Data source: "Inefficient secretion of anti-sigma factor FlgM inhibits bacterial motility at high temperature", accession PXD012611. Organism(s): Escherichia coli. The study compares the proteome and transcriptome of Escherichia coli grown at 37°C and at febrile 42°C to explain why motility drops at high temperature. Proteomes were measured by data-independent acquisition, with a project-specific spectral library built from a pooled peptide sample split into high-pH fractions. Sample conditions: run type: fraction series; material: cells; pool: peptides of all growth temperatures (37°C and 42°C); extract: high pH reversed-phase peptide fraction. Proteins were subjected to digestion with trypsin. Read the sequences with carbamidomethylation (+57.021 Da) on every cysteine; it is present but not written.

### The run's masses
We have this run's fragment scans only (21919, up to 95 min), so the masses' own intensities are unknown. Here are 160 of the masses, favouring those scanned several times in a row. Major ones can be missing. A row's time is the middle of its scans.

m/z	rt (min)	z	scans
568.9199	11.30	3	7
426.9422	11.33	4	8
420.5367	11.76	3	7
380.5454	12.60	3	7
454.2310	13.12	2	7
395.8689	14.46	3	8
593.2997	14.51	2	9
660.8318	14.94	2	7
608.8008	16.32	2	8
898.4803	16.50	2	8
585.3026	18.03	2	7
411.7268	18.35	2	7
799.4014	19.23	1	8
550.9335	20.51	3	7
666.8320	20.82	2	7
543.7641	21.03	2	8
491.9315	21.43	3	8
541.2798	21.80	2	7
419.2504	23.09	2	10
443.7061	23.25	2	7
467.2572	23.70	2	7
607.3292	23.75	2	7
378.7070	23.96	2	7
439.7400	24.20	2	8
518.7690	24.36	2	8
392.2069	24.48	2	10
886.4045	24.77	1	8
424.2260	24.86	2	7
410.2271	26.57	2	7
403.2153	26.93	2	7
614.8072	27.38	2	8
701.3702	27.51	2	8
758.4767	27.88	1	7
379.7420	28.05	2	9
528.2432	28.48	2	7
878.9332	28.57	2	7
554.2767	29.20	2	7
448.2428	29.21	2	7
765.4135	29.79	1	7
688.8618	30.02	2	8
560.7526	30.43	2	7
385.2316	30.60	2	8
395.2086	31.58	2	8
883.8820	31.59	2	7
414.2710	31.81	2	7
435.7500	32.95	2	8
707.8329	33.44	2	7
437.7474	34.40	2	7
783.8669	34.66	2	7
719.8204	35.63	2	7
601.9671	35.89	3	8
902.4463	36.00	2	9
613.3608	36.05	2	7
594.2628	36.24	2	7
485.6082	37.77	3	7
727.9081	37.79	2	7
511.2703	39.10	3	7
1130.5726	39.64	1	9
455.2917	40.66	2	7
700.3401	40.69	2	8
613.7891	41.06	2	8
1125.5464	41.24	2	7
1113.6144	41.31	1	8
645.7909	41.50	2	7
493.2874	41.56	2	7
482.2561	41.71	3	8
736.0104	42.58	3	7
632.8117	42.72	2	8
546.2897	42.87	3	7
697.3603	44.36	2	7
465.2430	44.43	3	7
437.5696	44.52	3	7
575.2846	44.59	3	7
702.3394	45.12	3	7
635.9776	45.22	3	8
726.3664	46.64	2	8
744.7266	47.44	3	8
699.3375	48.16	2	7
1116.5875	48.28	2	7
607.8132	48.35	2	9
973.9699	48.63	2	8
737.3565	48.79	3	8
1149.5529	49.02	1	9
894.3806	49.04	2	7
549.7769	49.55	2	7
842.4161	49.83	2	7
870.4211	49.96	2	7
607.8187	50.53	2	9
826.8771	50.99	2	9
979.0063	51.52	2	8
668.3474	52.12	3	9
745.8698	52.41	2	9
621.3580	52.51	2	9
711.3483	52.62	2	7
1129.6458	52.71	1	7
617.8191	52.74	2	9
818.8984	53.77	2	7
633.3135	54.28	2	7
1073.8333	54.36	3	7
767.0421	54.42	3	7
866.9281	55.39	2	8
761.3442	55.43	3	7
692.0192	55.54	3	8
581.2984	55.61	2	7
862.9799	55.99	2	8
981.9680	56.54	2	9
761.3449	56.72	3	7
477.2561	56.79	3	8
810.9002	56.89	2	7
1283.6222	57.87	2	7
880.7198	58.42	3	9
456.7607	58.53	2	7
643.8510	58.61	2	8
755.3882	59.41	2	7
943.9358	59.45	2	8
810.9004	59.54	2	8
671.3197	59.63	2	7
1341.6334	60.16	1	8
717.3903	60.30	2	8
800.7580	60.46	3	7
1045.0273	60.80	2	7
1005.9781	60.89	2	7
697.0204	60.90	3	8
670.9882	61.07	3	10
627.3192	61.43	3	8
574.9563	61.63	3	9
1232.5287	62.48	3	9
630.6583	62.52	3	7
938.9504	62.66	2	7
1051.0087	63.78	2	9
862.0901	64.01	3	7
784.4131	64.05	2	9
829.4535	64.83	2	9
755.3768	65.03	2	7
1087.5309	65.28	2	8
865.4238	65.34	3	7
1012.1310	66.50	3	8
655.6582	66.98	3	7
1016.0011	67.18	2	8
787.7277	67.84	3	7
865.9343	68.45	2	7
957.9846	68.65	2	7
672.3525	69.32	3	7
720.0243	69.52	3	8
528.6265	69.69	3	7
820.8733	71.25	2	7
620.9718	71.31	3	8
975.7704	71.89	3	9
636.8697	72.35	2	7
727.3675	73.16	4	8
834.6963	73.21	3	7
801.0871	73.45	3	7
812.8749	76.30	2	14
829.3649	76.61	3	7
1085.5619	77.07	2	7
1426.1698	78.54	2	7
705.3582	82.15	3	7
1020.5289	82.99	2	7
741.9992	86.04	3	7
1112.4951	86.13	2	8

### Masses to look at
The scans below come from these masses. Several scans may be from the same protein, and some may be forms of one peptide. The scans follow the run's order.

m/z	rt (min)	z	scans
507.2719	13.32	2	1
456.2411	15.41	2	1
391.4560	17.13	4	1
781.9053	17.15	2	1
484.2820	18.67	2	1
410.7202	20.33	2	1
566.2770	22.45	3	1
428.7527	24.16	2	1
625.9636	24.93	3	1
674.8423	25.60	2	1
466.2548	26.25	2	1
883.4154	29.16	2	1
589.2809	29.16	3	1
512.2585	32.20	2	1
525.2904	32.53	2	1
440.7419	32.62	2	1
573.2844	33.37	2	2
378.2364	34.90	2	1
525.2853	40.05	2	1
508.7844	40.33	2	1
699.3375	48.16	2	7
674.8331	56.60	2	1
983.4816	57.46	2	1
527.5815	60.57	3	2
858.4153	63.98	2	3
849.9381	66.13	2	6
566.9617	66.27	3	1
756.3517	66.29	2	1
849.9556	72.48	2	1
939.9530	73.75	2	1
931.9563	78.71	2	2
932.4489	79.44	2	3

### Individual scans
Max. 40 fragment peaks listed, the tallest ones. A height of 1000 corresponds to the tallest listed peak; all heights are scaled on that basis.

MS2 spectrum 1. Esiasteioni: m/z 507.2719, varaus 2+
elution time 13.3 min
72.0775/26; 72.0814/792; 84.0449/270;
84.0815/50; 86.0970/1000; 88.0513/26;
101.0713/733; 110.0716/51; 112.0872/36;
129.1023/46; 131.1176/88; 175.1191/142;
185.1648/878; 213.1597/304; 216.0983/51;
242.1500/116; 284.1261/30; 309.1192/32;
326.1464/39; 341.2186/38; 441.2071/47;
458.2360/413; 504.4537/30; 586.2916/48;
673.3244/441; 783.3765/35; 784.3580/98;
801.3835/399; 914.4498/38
Likeliest peptide: VLQSQPGER
Match probability: 0.99
What each peak is: 72.0814: imm(V) | 84.0449: imm(E-H2O) | 86.0970: imm(L/I) | 101.0713: imm(Q) | 112.0872: imm(R-NH3) | 175.1191: y1 | 185.1648: a2 | 213.1597: b2 | 216.0983: internal QS | 242.1500: internal LQ | 284.1261: internal PGE | 341.2186: b3 | 441.2071: y4-NH3 | 458.2360: y4 | 586.2916: y5 | 673.3244: y6 | 783.3765: y7-H2O | 784.3580: y7-NH3 | 801.3835: y7

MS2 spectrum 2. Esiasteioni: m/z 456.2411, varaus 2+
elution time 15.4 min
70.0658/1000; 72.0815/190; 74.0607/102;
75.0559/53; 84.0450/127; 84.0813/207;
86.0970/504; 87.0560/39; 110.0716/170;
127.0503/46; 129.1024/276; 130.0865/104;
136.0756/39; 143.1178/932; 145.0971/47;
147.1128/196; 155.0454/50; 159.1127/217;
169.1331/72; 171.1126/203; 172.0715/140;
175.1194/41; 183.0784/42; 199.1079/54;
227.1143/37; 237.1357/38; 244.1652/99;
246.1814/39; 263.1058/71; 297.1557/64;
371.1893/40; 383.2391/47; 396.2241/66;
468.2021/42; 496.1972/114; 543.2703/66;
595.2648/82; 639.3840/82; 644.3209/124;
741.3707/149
Likeliest peptide: GLPTCHVK
Match probability: 0.99
What each peak is: 70.0658: imm(P) | 72.0815: imm(V) | 74.0607: imm(T) | 84.0813: imm(K-NH3) | 86.0970: imm(L/I) | 110.0716: imm(H) | 129.1024: y1-H2O | 130.0865: y1-NH3 | 143.1178: a2 | 147.1128: y1 | 171.1126: b2 | 199.1079: internal PT | 237.1357: internal HV | 246.1814: y2 | 371.1893: y6++ | 383.2391: y3 | 496.1972: internal PTCH | 543.2703: y4 | 595.2648: internal PTCHV | 644.3209: y5 | 741.3707: y6

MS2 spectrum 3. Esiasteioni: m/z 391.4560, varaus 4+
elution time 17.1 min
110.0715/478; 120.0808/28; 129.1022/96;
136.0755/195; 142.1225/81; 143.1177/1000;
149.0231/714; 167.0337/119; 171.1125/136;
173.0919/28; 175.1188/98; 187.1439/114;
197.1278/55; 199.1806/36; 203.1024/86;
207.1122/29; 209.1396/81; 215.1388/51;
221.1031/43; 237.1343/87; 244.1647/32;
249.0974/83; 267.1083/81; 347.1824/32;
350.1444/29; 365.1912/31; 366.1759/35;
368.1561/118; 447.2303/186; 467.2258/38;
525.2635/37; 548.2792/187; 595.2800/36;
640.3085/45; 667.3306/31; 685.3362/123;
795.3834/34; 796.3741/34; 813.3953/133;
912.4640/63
Likeliest peptide: GLITEHVQHTGSQR
Match probability: 0.99
What each peak is: 110.0715: imm(H) | 143.1177: a2 | 171.1125: b2 | 175.1188: y1 | 187.1439: internal IT-CO | 197.1278: internal IT-H2O | 209.1396: internal HV-CO | 215.1388: internal IT | 237.1343: internal HV | 249.0974: internal EH-H2O | 267.1083: internal EH | 350.1444: internal TEH-H2O | 365.1912: internal HVQ | 366.1759: internal EHV | 368.1561: internal TEH | 447.2303: y4 | 467.2258: internal TEHV | 525.2635: y9++ | 548.2792: y5 | 640.3085: y11++ | 667.3306: y6-H2O | 685.3362: y6 | 795.3834: y7-H2O | 796.3741: y7-NH3 | 813.3953: y7 | 912.4640: y8

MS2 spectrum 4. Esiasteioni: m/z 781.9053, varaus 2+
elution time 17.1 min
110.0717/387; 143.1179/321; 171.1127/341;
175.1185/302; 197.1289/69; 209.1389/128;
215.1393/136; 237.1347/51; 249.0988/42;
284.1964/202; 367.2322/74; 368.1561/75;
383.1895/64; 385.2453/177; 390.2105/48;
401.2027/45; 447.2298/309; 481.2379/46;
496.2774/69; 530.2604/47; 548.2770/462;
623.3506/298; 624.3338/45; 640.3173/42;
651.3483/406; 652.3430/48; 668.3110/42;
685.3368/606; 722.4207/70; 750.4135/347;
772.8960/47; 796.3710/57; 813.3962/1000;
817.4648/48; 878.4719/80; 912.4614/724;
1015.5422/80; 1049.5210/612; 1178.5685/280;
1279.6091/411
Same neutral mass as scan 3, in a different charge state and at about the same time. Shared peaks include that scan's b2, y1, y4, y5, y6, y7, y8 and y11++.
Likeliest peptide: GLITEHVQHTGSQR
Match probability: 0.99
What each peak is: 110.0717: imm(H) | 143.1179: a2 | 171.1127: b2 | 175.1185: y1 | 197.1289: internal IT-H2O | 209.1389: internal HV-CO | 215.1393: internal IT | 237.1347: internal HV | 284.1964: b3 | 367.2322: b4-H2O | 368.1561: internal TEH | 385.2453: b4 | 390.2105: y3 | 447.2298: y4 | 481.2379: internal ITEH | 496.2774: b5-H2O | 548.2770: y5 | 623.3506: a6 | 640.3173: y11++ | 651.3483: b6 | 668.3110: y6-NH3 | 685.3368: y6 | 722.4207: a7 | 750.4135: b7 | 772.8960: prec-H2O++ | 796.3710: y7-NH3 | 813.3962: y7 | 878.4719: b8 | 912.4614: y8 | 1049.5210: y9 | 1178.5685: y10 | 1279.6091: y11

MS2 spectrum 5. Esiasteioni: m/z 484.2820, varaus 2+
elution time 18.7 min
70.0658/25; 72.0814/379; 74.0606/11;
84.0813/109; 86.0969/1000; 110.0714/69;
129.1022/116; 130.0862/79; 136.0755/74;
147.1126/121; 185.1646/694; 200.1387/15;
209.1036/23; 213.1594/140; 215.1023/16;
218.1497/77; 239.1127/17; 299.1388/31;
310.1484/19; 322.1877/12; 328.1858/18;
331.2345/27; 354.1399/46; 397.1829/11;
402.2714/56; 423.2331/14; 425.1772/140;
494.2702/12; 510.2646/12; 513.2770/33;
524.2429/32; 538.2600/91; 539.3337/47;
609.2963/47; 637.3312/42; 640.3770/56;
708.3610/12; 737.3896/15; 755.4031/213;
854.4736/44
Likeliest peptide: LVDTHAIAK
Match probability: 0.99
What each peak is: 72.0814: imm(V) | 74.0606: imm(T) | 84.0813: imm(K-NH3) | 86.0969: imm(L/I) | 110.0714: imm(H) | 129.1022: y1-H2O | 130.0862: y1-NH3 | 147.1126: y1 | 185.1646: a2 | 200.1387: y2-H2O | 209.1036: internal HA | 213.1594: b2 | 215.1023: internal VD | 218.1497: y2 | 239.1127: internal TH | 310.1484: internal THA | 322.1877: internal HAI | 328.1858: b3 | 331.2345: y3 | 354.1399: internal DTH | 402.2714: y4 | 423.2331: internal THAI | 425.1772: internal DTHA | 539.3337: y5 | 637.3312: b6 | 640.3770: y6 | 737.3896: y7-H2O | 755.4031: y7 | 854.4736: y8

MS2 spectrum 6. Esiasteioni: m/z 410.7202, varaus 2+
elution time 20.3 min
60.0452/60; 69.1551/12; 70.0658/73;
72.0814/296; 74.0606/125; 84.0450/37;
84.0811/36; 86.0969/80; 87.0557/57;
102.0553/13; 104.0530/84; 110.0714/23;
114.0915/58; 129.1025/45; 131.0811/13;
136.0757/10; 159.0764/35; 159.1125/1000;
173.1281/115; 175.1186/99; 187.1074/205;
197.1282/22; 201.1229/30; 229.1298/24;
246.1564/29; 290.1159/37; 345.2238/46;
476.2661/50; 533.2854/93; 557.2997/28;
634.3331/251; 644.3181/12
Likeliest peptide: SVTGMVAR
Match probability: 0.99
What each peak is: 60.0452: a1 | 72.0814: imm(V) | 74.0606: imm(T) | 104.0530: imm(M) | 131.0811: internal TG-CO | 159.0764: internal TG | 159.1125: a2 | 173.1281: internal VT-CO | 175.1186: y1 | 187.1074: b2 | 201.1229: internal VT | 229.1298: y2-NH3 | 246.1564: y2 | 290.1159: internal TGM | 345.2238: y3 | 476.2661: y4 | 533.2854: y5 | 634.3331: y6

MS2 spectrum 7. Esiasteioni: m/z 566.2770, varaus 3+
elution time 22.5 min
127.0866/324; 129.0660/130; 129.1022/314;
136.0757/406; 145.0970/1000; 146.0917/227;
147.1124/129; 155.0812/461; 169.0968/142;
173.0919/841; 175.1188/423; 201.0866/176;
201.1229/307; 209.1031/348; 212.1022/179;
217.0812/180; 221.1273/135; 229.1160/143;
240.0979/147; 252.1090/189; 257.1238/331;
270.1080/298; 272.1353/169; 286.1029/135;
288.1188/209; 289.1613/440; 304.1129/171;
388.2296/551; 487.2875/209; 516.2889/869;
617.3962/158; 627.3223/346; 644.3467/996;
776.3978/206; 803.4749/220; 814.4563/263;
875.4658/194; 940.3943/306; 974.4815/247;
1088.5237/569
Likeliest peptide: ATDIAHNCGLQQVNR
Match probability: 0.99
What each peak is: 145.0970: a2 | 155.0812: b2-H2O | 173.0919: b2 | 175.1188: y1 | 201.1229: internal DI-CO | 209.1031: internal AH | 217.0812: internal TD | 229.1160: internal DI | 252.1090: internal HN | 257.1238: internal QQ | 270.1080: b3-H2O | 272.1353: y2-NH3 | 288.1188: b3 | 289.1613: y2 | 388.2296: y3 | 516.2889: y4 | 627.3223: y5-NH3 | 644.3467: y5 | 814.4563: y7 | 940.3943: b9 | 974.4815: y8 | 1088.5237: y9

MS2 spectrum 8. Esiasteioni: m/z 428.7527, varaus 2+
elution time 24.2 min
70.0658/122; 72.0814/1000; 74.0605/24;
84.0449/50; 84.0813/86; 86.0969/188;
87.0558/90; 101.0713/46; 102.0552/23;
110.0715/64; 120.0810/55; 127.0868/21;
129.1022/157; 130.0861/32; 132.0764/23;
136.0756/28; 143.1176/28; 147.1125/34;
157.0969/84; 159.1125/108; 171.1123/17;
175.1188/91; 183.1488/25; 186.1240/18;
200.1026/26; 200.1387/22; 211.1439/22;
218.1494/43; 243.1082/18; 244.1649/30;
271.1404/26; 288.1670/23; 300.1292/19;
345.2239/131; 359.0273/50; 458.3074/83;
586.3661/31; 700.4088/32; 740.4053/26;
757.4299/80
Likeliest peptide: VGNQLGLR
Match probability: 0.99
What each peak is: 72.0814: imm(V) | 84.0449: imm(Q-NH3) | 86.0969: imm(L/I) | 87.0558: imm(N) | 101.0713: imm(Q) | 129.1022: a2 | 143.1176: internal LG-CO | 157.0969: b2 | 171.1123: internal LG | 175.1188: y1 | 243.1082: internal NQ | 271.1404: b3 | 300.1292: internal GNQ | 345.2239: y3 | 458.3074: y4 | 586.3661: y5 | 700.4088: y6 | 740.4053: y7-NH3 | 757.4299: y7

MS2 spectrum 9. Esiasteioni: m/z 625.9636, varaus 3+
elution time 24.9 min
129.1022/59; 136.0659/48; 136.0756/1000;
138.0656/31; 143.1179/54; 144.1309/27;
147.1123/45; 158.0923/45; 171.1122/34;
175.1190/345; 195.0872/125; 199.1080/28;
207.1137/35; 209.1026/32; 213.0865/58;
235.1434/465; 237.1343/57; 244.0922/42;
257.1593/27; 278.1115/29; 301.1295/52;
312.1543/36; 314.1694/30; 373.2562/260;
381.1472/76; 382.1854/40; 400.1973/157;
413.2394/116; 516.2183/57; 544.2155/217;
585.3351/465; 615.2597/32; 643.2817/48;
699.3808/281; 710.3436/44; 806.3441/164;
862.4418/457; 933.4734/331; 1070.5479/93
Likeliest peptide: YVHGGEYHAYNPDVVR
Match probability: 0.99
What each peak is: 136.0756: imm(Y) | 158.0923: y1-NH3 | 175.1190: y1 | 195.0872: internal HG | 209.1026: internal HA | 213.0865: internal PD | 235.1434: a2 | 237.1343: internal VH | 244.0922: internal GGE | 257.1593: y2-NH3 | 278.1115: internal YN | 301.1295: internal YH | 312.1543: internal PDV | 314.1694: internal DVV | 373.2562: y3 | 382.1854: b3-H2O | 400.1973: b3 | 585.3351: y5 | 643.2817: b6 | 699.3808: y6 | 710.3436: y12++ | 806.3441: b7 | 862.4418: y7 | 933.4734: y8 | 1070.5479: y9

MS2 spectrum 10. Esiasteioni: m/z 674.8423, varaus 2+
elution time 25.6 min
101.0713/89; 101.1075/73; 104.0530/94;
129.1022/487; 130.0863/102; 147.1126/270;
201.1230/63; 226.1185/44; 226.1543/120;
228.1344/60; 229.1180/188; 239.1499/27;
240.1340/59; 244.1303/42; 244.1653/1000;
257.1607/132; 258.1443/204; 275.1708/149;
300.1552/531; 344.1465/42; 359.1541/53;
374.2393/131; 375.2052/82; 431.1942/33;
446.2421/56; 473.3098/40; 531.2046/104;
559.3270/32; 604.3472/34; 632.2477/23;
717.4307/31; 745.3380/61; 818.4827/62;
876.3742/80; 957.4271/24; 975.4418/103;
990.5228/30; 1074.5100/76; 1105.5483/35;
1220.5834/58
Likeliest peptide: none found

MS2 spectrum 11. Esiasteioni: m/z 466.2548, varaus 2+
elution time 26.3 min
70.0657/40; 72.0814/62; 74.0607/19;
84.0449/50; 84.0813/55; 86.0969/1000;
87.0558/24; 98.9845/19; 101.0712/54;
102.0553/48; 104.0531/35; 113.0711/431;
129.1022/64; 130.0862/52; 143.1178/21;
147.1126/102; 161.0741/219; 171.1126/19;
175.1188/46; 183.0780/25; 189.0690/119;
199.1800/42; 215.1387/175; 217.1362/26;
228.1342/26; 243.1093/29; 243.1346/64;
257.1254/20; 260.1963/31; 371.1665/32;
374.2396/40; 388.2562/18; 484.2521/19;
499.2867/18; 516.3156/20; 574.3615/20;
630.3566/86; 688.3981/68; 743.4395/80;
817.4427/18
Likeliest peptide: GMLNQQLK
Match probability: 0.99
What each peak is: 84.0449: imm(Q-NH3) | 84.0813: imm(K-NH3) | 86.0969: imm(L/I) | 87.0558: imm(N) | 101.0712: imm(Q) | 104.0531: imm(M) | 129.1022: y1-H2O | 130.0862: y1-NH3 | 147.1126: y1 | 161.0741: a2 | 189.0690: b2 | 228.1342: internal LN | 243.1093: internal NQ | 257.1254: internal QQ | 260.1963: y2 | 371.1665: internal NQQ | 388.2562: y3 | 484.2521: internal LNQQ | 499.2867: y4-NH3 | 516.3156: y4 | 630.3566: y5 | 743.4395: y6

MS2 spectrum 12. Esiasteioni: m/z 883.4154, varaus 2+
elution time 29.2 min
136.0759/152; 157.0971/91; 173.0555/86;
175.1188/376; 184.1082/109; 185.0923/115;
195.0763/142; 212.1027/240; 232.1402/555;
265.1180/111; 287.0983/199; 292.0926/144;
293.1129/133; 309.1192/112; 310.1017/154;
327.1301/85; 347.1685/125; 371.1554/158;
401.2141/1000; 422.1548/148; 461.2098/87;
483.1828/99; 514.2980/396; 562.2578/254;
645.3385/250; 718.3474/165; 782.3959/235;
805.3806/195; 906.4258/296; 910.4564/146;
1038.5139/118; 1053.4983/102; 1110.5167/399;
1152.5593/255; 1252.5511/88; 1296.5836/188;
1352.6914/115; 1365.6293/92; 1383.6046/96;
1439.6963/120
Likeliest peptide: NPDSSLNQQHMLPER
Match probability: 0.99
What each peak is: 175.1188: y1 | 184.1082: a2 | 195.0763: b2-NH3 | 212.1027: b2 | 309.1192: b3-H2O | 310.1017: b3-NH3 | 327.1301: b3 | 401.2141: y3 | 483.1828: b5-H2O | 514.2980: y4 | 645.3385: y5 | 782.3959: y6 | 910.4564: y7 | 1038.5139: y8 | 1152.5593: y9 | 1365.6293: b12 | 1439.6963: y12

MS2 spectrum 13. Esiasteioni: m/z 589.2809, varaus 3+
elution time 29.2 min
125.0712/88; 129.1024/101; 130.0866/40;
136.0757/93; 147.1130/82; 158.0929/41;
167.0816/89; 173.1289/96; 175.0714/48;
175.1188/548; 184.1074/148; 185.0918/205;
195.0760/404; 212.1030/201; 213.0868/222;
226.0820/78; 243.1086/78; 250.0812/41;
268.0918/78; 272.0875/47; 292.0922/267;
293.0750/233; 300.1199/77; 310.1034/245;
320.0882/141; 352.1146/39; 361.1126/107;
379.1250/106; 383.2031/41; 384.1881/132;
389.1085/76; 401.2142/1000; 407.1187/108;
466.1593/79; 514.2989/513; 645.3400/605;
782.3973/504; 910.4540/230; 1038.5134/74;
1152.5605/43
Same neutral mass as scan 12, at another charge and at about the same time. Recurring here: scan 12's y1, y3, y4, y5, y6, y7, y8 and y9.
Likeliest peptide: NPDSSLNQQHMLPER
Match probability: 0.99
What each peak is: 158.0929: y1-NH3 | 175.0714: internal SS | 175.1188: y1 | 184.1074: a2 | 185.0918: internal PD-CO | 195.0760: b2-NH3 | 212.1030: b2 | 213.0868: internal PD | 243.1086: internal NQ | 300.1199: internal PDS | 310.1034: b3-NH3 | 383.2031: y3-H2O | 384.1881: y3-NH3 | 401.2142: y3 | 514.2989: y4 | 645.3400: y5 | 782.3973: y6 | 910.4540: y7 | 1038.5134: y8 | 1152.5605: y9

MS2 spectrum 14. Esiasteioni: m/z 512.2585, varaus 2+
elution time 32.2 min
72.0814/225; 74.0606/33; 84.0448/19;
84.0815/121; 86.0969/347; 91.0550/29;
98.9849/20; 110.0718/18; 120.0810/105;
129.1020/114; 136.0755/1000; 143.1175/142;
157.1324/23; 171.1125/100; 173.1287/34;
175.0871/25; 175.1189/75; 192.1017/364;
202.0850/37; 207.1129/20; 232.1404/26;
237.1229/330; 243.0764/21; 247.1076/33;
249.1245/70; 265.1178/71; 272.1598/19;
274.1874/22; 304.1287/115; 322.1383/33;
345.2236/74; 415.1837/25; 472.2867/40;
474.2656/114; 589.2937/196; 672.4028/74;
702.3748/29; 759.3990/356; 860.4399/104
Likeliest peptide: YTGIDEIGR
Match probability: 0.99
What each peak is: 74.0606: imm(T) | 84.0448: imm(E-H2O) | 86.0969: imm(L/I) | 136.0755: imm(Y) | 143.1175: internal GI-CO | 171.1125: internal GI | 175.1189: y1 | 232.1404: y2 | 237.1229: a2 | 247.1076: b2-H2O | 265.1178: b2 | 272.1598: internal TGI | 304.1287: b3-H2O | 322.1383: b3 | 345.2236: y3 | 415.1837: internal GIDE | 474.2656: y4 | 589.2937: y5 | 702.3748: y6 | 759.3990: y7 | 860.4399: y8

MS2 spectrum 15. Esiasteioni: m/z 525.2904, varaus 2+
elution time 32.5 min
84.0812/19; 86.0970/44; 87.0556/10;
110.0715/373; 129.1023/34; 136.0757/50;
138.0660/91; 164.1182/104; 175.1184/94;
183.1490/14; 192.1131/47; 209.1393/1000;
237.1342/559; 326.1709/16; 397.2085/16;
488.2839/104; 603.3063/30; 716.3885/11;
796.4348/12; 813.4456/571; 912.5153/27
Likeliest peptide: HVPLDALER
Match probability: 0.99
What each peak is: 86.0970: imm(L/I) | 110.0715: imm(H) | 175.1184: y1 | 209.1393: a2 | 237.1342: b2 | 326.1709: internal PLD | 397.2085: internal PLDA | 488.2839: y4 | 603.3063: y5 | 716.3885: y6 | 813.4456: y7 | 912.5153: y8

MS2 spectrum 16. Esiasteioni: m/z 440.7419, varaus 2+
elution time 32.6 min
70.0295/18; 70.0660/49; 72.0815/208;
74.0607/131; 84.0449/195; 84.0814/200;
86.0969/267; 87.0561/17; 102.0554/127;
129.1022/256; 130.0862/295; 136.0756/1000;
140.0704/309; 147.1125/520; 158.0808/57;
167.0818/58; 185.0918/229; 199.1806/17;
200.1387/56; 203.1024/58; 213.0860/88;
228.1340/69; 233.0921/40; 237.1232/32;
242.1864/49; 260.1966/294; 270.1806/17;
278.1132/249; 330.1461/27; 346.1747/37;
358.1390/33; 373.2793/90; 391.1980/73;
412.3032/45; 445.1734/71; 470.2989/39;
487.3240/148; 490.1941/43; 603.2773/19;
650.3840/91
Likeliest peptide: ETYNILK
Match probability: 0.99
What each peak is: 74.0607: imm(T) | 84.0449: imm(E-H2O) | 84.0814: imm(K-NH3) | 86.0969: imm(L/I) | 87.0561: imm(N) | 102.0554: a1 | 129.1022: y1-H2O | 130.0862: y1-NH3 | 136.0756: imm(Y) | 147.1125: y1 | 200.1387: internal NI-CO | 203.1024: a2 | 213.0860: b2-H2O | 228.1340: internal NI | 242.1864: y2-H2O | 260.1966: y2 | 278.1132: internal YN | 373.2793: y3 | 391.1980: internal YNI | 470.2989: y4-NH3 | 487.3240: y4 | 490.1941: b4-H2O | 603.2773: b5-H2O | 650.3840: y5

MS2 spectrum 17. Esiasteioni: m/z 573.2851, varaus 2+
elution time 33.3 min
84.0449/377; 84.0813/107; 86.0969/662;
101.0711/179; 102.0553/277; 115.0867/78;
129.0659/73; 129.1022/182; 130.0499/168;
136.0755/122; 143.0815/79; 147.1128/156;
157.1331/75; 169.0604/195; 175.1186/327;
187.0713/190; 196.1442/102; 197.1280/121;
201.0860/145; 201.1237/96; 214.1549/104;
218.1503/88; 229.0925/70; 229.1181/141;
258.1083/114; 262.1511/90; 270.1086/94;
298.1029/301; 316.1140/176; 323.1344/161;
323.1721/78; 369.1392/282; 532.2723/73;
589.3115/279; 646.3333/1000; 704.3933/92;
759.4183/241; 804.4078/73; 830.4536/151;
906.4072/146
Likeliest peptide: EGEALGPVMSR
Match probability: 0.99
What each peak is: 84.0449: imm(E-H2O) | 86.0969: imm(L/I) | 102.0553: a1 | 169.0604: b2-H2O | 175.1186: y1 | 187.0713: b2 | 197.1280: internal PV | 201.0860: internal EA | 258.1083: internal GEA | 262.1511: y2 | 298.1029: b3-H2O | 316.1140: b3 | 369.1392: b4-H2O | 589.3115: y5 | 646.3333: y6 | 759.4183: y7 | 830.4536: y8

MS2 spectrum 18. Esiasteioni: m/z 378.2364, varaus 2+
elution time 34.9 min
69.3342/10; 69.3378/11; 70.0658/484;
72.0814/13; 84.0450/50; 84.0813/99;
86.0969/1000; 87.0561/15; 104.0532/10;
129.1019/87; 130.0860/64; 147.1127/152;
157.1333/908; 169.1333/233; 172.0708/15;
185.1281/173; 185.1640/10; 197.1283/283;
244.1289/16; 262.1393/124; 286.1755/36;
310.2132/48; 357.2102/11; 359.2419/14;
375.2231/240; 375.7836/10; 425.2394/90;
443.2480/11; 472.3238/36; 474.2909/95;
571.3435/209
Likeliest peptide: ALPVLDK
Match probability: 0.99
What each peak is: 70.0658: imm(P) | 72.0814: imm(V) | 84.0813: imm(K-NH3) | 86.0969: imm(L/I) | 129.1019: y1-H2O | 130.0860: y1-NH3 | 147.1127: y1 | 157.1333: a2 | 169.1333: internal PV-CO | 185.1281: b2 | 197.1283: internal PV | 244.1289: y2-H2O | 262.1393: y2 | 286.1755: y5++ | 310.2132: internal LPV | 357.2102: y3-H2O | 375.2231: y3 | 425.2394: internal PVLD | 474.2909: y4 | 571.3435: y5

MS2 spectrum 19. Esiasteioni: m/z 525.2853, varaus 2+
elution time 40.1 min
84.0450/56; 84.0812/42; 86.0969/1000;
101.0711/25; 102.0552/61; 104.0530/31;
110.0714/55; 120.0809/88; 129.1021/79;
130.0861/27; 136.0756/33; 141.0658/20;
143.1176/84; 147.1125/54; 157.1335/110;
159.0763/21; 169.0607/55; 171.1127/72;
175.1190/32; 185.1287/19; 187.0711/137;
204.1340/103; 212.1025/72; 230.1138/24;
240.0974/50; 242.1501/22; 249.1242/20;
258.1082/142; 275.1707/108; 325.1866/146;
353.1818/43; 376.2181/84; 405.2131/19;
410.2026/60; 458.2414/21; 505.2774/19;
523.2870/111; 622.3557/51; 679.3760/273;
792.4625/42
Likeliest peptide: EGAIGVFTAGK
Match probability: 0.99
What each peak is: 84.0450: imm(E-H2O) | 84.0812: imm(K-NH3) | 86.0969: imm(L/I) | 102.0552: a1 | 120.0809: imm(F) | 129.1021: y1-H2O | 130.0861: y1-NH3 | 143.1176: internal IG-CO | 147.1125: y1 | 157.1335: internal AI-CO | 159.0763: a2 | 169.0607: b2-H2O | 171.1127: internal IG | 185.1287: internal AI | 187.0711: b2 | 204.1340: y2 | 230.1138: a3 | 240.0974: b3-H2O | 242.1501: internal GAI | 249.1242: internal FT | 258.1082: b3 | 275.1707: y3 | 353.1818: b4-H2O | 376.2181: y4 | 405.2131: internal GVFT | 410.2026: b5-H2O | 505.2774: y5-H2O | 523.2870: y5 | 622.3557: y6 | 679.3760: y7 | 792.4625: y8

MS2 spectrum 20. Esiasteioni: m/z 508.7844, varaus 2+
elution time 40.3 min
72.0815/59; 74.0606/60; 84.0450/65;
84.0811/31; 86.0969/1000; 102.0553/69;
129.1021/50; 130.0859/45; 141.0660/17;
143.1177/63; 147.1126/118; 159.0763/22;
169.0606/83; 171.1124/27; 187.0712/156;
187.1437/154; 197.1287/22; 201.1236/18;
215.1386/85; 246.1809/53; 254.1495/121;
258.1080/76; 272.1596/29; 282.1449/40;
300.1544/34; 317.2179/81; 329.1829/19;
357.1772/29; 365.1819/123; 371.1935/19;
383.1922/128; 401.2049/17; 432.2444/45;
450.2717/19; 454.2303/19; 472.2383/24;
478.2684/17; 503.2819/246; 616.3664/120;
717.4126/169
Likeliest peptide: EGITIADAVK
Match probability: 0.99
What each peak is: 72.0815: imm(V) | 74.0606: imm(T) | 84.0450: imm(E-H2O) | 84.0811: imm(K-NH3) | 86.0969: imm(L/I) | 102.0553: a1 | 129.1021: y1-H2O | 130.0859: y1-NH3 | 143.1177: internal GI-CO | 147.1126: y1 | 159.0763: a2 | 169.0606: b2-H2O | 171.1124: internal GI | 187.0712: b2 | 187.1437: internal IT-CO | 197.1287: internal IT-H2O | 215.1386: internal IT | 246.1809: y2 | 258.1080: internal ADA | 272.1596: a3 | 282.1449: b3-H2O | 300.1544: b3 | 317.2179: y3 | 357.1772: internal ADAV | 371.1935: internal IADA | 383.1922: b4-H2O | 401.2049: b4 | 432.2444: y4 | 503.2819: y5 | 616.3664: y6 | 717.4126: y7

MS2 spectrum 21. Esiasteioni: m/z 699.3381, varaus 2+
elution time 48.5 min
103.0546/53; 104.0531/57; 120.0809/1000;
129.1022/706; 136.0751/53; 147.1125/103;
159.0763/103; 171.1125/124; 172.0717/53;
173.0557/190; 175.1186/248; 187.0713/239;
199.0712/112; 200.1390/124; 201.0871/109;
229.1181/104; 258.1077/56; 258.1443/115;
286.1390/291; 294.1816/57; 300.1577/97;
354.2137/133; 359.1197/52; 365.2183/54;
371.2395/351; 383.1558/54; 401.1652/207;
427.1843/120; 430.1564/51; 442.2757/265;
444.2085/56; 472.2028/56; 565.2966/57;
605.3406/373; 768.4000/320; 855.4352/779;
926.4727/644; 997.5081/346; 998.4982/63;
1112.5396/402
Likeliest peptide: no peptide assigned

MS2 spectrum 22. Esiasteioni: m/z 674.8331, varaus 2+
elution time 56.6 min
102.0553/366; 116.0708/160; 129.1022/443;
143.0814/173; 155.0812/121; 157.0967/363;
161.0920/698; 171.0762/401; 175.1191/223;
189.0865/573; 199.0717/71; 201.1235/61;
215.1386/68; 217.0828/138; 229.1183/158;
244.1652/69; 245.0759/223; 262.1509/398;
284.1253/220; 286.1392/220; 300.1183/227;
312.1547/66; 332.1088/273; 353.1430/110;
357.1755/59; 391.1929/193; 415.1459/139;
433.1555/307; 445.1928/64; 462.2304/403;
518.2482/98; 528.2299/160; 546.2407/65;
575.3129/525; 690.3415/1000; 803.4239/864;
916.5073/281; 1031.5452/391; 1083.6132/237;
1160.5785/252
Likeliest peptide: TSEDLLDLAESR
Match probability: 0.99
What each peak is: 102.0553: imm(E) | 161.0920: a2 | 171.0762: b2-H2O | 175.1191: y1 | 189.0865: b2 | 199.0717: internal SE-H2O | 201.1235: internal DL-CO | 217.0828: internal SE | 229.1183: internal DL | 245.0759: internal ED | 262.1509: y2 | 300.1183: b3-H2O | 332.1088: internal SED | 391.1929: y3 | 415.1459: b4-H2O | 433.1555: b4 | 445.1928: internal SEDL | 462.2304: y4 | 518.2482: a5 | 528.2299: b5-H2O | 546.2407: b5 | 575.3129: y5 | 690.3415: y6 | 803.4239: y7 | 916.5073: y8 | 1031.5452: y9 | 1160.5785: y10

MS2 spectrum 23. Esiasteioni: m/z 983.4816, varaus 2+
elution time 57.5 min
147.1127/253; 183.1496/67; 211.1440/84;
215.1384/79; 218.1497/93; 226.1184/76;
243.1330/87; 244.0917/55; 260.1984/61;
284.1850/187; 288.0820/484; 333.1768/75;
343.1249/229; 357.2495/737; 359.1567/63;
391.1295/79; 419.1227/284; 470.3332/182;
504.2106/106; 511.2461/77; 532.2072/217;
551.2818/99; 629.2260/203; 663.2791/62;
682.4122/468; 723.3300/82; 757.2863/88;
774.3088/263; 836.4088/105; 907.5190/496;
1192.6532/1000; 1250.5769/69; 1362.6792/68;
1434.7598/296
Likeliest peptide: N(deam)GDMLNQPSTPQPDIPLK
Match probability: 0.95
What each peak is: 147.1127: y1 | 183.1496: internal IP-CO | 211.1440: internal IP | 226.1184: internal QP | 260.1984: y2 | 288.0820: b3 | 357.2495: y3 | 391.1295: a4 | 419.1227: b4 | 470.3332: y4 | 504.2106: a5 | 532.2072: b5 | 551.2818: internal PQPDI | 629.2260: b6-NH3 | 682.4122: y6 | 757.2863: b7-NH3 | 774.3088: b7 | 907.5190: y8 | 1192.6532: y11 | 1434.7598: y13

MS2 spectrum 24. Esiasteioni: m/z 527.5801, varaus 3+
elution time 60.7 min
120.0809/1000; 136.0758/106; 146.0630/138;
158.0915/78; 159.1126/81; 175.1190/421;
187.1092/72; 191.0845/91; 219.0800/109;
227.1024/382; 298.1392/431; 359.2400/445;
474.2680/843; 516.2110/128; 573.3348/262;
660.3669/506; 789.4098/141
Likeliest peptide: MSPEAFEESVDAIR
Match probability: 0.99
What each peak is: 120.0809: imm(F) | 158.0915: y1-NH3 | 159.1126: internal SV-CO | 175.1190: y1 | 187.1092: internal SV | 191.0845: a2 | 219.0800: b2 | 227.1024: internal PE | 298.1392: internal PEA | 359.2400: y3 | 474.2680: y4 | 516.2110: b5 | 573.3348: y5 | 660.3669: y6 | 789.4098: y7

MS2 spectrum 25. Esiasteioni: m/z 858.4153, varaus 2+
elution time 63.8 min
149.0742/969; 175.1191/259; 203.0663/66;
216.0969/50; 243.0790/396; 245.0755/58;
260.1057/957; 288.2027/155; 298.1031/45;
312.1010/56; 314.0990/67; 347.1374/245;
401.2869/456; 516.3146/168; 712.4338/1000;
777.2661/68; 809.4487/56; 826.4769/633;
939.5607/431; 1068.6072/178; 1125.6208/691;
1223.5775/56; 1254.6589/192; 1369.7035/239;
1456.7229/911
Likeliest peptide: MQSDEGEINPVDILR
Match probability: 0.99
What each peak is: 175.1191: y1 | 203.0663: internal SD | 216.0969: internal QS | 243.0790: b2-NH3 | 245.0755: internal DE | 260.1057: b2 | 288.2027: y2 | 347.1374: b3 | 401.2869: y3 | 516.3146: y4 | 712.4338: y6 | 777.2661: b7 | 809.4487: y7-NH3 | 826.4769: y7 | 939.5607: y8 | 1068.6072: y9 | 1125.6208: y10 | 1254.6589: y11 | 1369.7035: y12 | 1456.7229: y13

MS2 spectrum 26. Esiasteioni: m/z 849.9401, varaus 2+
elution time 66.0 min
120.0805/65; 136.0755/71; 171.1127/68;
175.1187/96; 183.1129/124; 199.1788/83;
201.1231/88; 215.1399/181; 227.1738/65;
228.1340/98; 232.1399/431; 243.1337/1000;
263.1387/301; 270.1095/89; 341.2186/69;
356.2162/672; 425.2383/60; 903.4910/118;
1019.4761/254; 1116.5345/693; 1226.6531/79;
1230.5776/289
Likeliest peptide: LELINPPEEAFVDGR
Match probability: 0.99
What each peak is: 120.0805: imm(F) | 175.1187: y1 | 199.1788: internal LI-CO | 215.1399: a2 | 227.1738: internal LI | 228.1340: internal IN | 232.1399: y2 | 243.1337: b2 | 341.2186: internal LIN | 356.2162: b3 | 1019.4761: y9 | 1116.5345: y10 | 1230.5776: y11

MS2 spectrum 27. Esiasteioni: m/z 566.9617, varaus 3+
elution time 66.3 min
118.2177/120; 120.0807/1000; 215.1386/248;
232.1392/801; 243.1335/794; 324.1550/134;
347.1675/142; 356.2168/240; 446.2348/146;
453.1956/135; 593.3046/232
The same neutral mass as scan 26, in a different charge state and at about the same time. Shared peaks include scan 26's b2, b3 and y2.
Likeliest peptide: LELINPPEEAFVDGR
Match probability: 0.90
What each peak is: 120.0807: imm(F) | 215.1386: a2 | 232.1392: y2 | 243.1335: b2 | 324.1550: internal PPE | 347.1675: y3 | 356.2168: b3 | 446.2348: y4 | 453.1956: internal PPEE | 593.3046: y5

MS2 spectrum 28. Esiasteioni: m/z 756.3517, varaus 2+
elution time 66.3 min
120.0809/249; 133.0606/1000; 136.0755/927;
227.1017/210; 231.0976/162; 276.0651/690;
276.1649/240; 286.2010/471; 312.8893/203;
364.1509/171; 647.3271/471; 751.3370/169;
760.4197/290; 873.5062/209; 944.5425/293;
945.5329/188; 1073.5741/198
Likeliest peptide: DCYEALLELETR
Match probability: 0.90
What each peak is: 136.0755: imm(Y) | 231.0976: internal ET | 276.0651: b2 | 276.1649: y2 | 364.1509: internal YEA | 647.3271: y5 | 760.4197: y6 | 873.5062: y7 | 944.5425: y8 | 1073.5741: y9

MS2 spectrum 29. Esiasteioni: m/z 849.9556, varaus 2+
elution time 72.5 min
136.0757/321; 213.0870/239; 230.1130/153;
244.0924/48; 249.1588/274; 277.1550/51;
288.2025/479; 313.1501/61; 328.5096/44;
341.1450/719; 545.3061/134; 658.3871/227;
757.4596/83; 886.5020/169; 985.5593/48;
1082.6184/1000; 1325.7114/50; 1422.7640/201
Likeliest peptide: LYPDQPVEVLAADLR
Match probability: 0.99
What each peak is: 136.0757: imm(Y) | 213.0870: internal PD | 244.0924: internal DQ | 249.1588: a2 | 277.1550: b2 | 288.2025: y2 | 341.1450: internal PDQ | 545.3061: y5 | 658.3871: y6 | 757.4596: y7 | 886.5020: y8 | 985.5593: y9 | 1082.6184: y10 | 1325.7114: y12 | 1422.7640: y13

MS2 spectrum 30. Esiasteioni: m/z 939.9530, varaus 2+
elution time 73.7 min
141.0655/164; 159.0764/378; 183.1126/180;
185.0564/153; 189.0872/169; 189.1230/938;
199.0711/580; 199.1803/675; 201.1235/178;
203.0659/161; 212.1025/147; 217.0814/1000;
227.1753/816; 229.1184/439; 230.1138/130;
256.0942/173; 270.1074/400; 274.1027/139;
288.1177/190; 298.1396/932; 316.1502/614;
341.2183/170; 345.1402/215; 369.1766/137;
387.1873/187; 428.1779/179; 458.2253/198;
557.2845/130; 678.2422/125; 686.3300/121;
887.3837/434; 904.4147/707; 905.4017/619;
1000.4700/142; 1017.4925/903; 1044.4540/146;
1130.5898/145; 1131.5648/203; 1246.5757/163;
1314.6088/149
Likeliest peptide: LLNSEEM(ox)ALLDSAASEVA
Match probability: 0.90
What each peak is: 141.0655: internal SA-H2O | 159.0764: internal SA | 185.0564: internal DS-H2O | 189.0872: internal SE-CO | 189.1230: y2 | 199.0711: internal SE-H2O | 199.1803: a2 | 201.1235: internal LD-CO | 203.0659: internal DS | 212.1025: internal SAA-H2O | 217.0814: internal SE | 227.1753: b2 | 229.1184: internal LD | 230.1138: internal SAA | 256.0942: internal DSA-H2O | 270.1074: internal ASE-H2O | 274.1027: internal DSA | 288.1177: internal ASE | 298.1396: internal LDS-H2O | 316.1502: internal LDS | 341.2183: b3 | 345.1402: internal DSAA | 387.1873: y4-H2O | 458.2253: y5-H2O | 557.2845: b5 | 686.3300: b6 | 887.3837: b8-NH3 | 904.4147: b8 | 1000.4700: b9-NH3 | 1017.4925: b9 | 1130.5898: b10 | 1314.6088: b12-H2O

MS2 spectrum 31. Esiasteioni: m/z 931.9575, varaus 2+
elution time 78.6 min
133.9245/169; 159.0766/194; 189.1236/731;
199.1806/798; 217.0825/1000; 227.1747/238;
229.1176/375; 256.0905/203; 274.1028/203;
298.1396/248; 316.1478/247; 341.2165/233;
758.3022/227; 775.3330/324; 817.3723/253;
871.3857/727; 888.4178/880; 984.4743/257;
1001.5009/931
Relative to scan 30, the neutral mass is about 15.99 Da lighter. Shared peaks include that scan's b2, b3 and y2. Moved by the same mass: scan 30's b8 to 888.4178, b9 to 1001.5009.
Likeliest peptide: LLNSEEMALLDSAASEVA
Match probability: 0.90
What each peak is: 159.0766: internal SA | 189.1236: y2 | 199.1806: a2 | 217.0825: internal SE | 227.1747: b2 | 229.1176: internal LD | 256.0905: internal DSA-H2O | 274.1028: internal DSA | 298.1396: internal LDS-H2O | 316.1478: internal LDS | 341.2165: b3 | 817.3723: b7 | 871.3857: b8-NH3 | 888.4178: b8 | 984.4743: b9-NH3 | 1001.5009: b9

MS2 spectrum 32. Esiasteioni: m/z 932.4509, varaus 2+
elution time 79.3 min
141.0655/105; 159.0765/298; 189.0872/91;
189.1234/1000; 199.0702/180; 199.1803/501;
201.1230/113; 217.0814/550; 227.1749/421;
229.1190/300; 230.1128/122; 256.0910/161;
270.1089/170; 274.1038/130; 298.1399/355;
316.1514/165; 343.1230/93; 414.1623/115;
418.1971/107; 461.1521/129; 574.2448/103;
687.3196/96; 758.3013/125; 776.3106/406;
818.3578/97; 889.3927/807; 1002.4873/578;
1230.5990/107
Against scan 31, this peptide measures about 0.99 Da heavier. The peaks in common include scan 31's b2 and y2. Shifted by that mass: scan 31's b7 to 818.3578, b8 to 889.3927, b9 to 1002.4873.
Likeliest peptide: LLN(deam)SEEMALLDSAASEVA
Match probability: 0.85
Runners-up: other [0.15]
What each peak is: 141.0655: internal SA-H2O | 159.0765: internal SA | 189.0872: internal SE-CO | 189.1234: y2 | 199.0702: internal SE-H2O | 199.1803: a2 | 201.1230: internal LN(deam)-CO | 217.0814: internal SE | 227.1749: b2 | 229.1190: internal LN(deam) | 230.1128: internal SAA | 256.0910: internal DSA-H2O | 274.1038: internal DSA | 298.1399: internal LN(deam)S-H2O | 316.1514: internal LN(deam)S | 461.1521: internal N(deam)SEE | 687.3196: b6 | 818.3578: b7 | 889.3927: b8 | 1002.4873: b9 | 1230.5990: b11

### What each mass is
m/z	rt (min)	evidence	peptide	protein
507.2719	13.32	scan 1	VLQSQPGER	yhhA
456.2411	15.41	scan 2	GLPTCHVK	ispA
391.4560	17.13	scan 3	GLITEHVQHTGSQR	gltB
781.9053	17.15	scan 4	GLITEHVQHTGSQR	gltB
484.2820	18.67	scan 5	LVDTHAIAK	gltB
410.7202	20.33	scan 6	SVTGMVAR	purL
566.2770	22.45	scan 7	ATDIAHNCGLQQVNR	purL
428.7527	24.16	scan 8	VGNQLGLR	ppnN
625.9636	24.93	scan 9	YVHGGEYHAYNPDVVR	gltB
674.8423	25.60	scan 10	not assigned	-
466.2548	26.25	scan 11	GMLNQQLK	yhhA
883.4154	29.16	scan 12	NPDSSLNQQHMLPER	yhhA
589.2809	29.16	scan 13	NPDSSLNQQHMLPER	yhhA
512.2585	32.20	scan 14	YTGIDEIGR	yjjX
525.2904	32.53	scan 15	HVPLDALER	ispA
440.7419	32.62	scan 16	ETYNILK	yicC
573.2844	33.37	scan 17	EGEALGPVMSR	yjjX
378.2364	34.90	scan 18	ALPVLDK	ispA
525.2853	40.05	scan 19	EGAIGVFTAGK	yjjX
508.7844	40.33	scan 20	EGITIADAVK	purL
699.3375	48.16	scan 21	not assigned	-
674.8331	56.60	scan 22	TSEDLLDLAESR	dnaB
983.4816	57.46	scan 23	N(deam)GDMLNQPSTPQPDIPLK	yhhA
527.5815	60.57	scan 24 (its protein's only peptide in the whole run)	MSPEAFEESVDAIR	yecA (rests on one peptide)
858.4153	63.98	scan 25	MQSDEGEINPVDILR	yicC
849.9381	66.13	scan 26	LELINPPEEAFVDGR	ppnN
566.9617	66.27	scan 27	LELINPPEEAFVDGR	ppnN
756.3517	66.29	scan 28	DCYEALLELETR	cmoM
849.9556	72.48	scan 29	LYPDQPVEVLAADLR	ppnN
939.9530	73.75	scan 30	LLNSEEM(ox)ALLDSAASEVA	cheW
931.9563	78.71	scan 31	LLNSEEMALLDSAASEVA	cheW
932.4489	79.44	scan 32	LLN(deam)SEEMALLDSAASEVA	cheW

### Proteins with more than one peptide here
- Scans 1, 11, 12, 13 and 23: 4 peptides of Uncharacterized protein YhhA (yhhA, P0ADX7). These scans cover residues 52-59, 80-88, 109-123 and 125-142 of its 146 residues.
- Scans 2, 15 and 18: 3 peptides of Farnesyl diphosphate synthase (ispA, P22939). These scans cover residues 97-104, 168-176 and 204-210 of its 299 residues.
- Scans 3, 4, 5 and 9: 3 peptides of Glutamate synthase [NADPH] large chain (gltB, P09831). These scans cover residues 685-693, 786-801 and 1429-1442 of its 1486 residues.
- Scans 6, 7 and 20: 3 peptides of Phosphoribosylformylglycinamidine synthase (purL, Q8XA46). These scans cover residues 91-105, 629-638 and 659-666 of its 1295 residues.
- Scans 8, 26, 27 and 29: 3 peptides of Pyrimidine/purine nucleotide 5'-monophosphate nucleosidase (ppnN, P0ADS0). These scans cover residues 74-88, 170-177 and 375-389 of its 454 residues.
- Scans 14, 17 and 19: 3 peptides of Inosine/xanthosine triphosphatase (yjjX, Q8XB14). These scans cover residues 116-135 and 137-147 of its 170 residues.
- Scans 16 and 25: 2 peptides of Endoribonuclease YicC (yicC, P23839). These scans cover residues 97-111 and 227-233 of its 287 residues.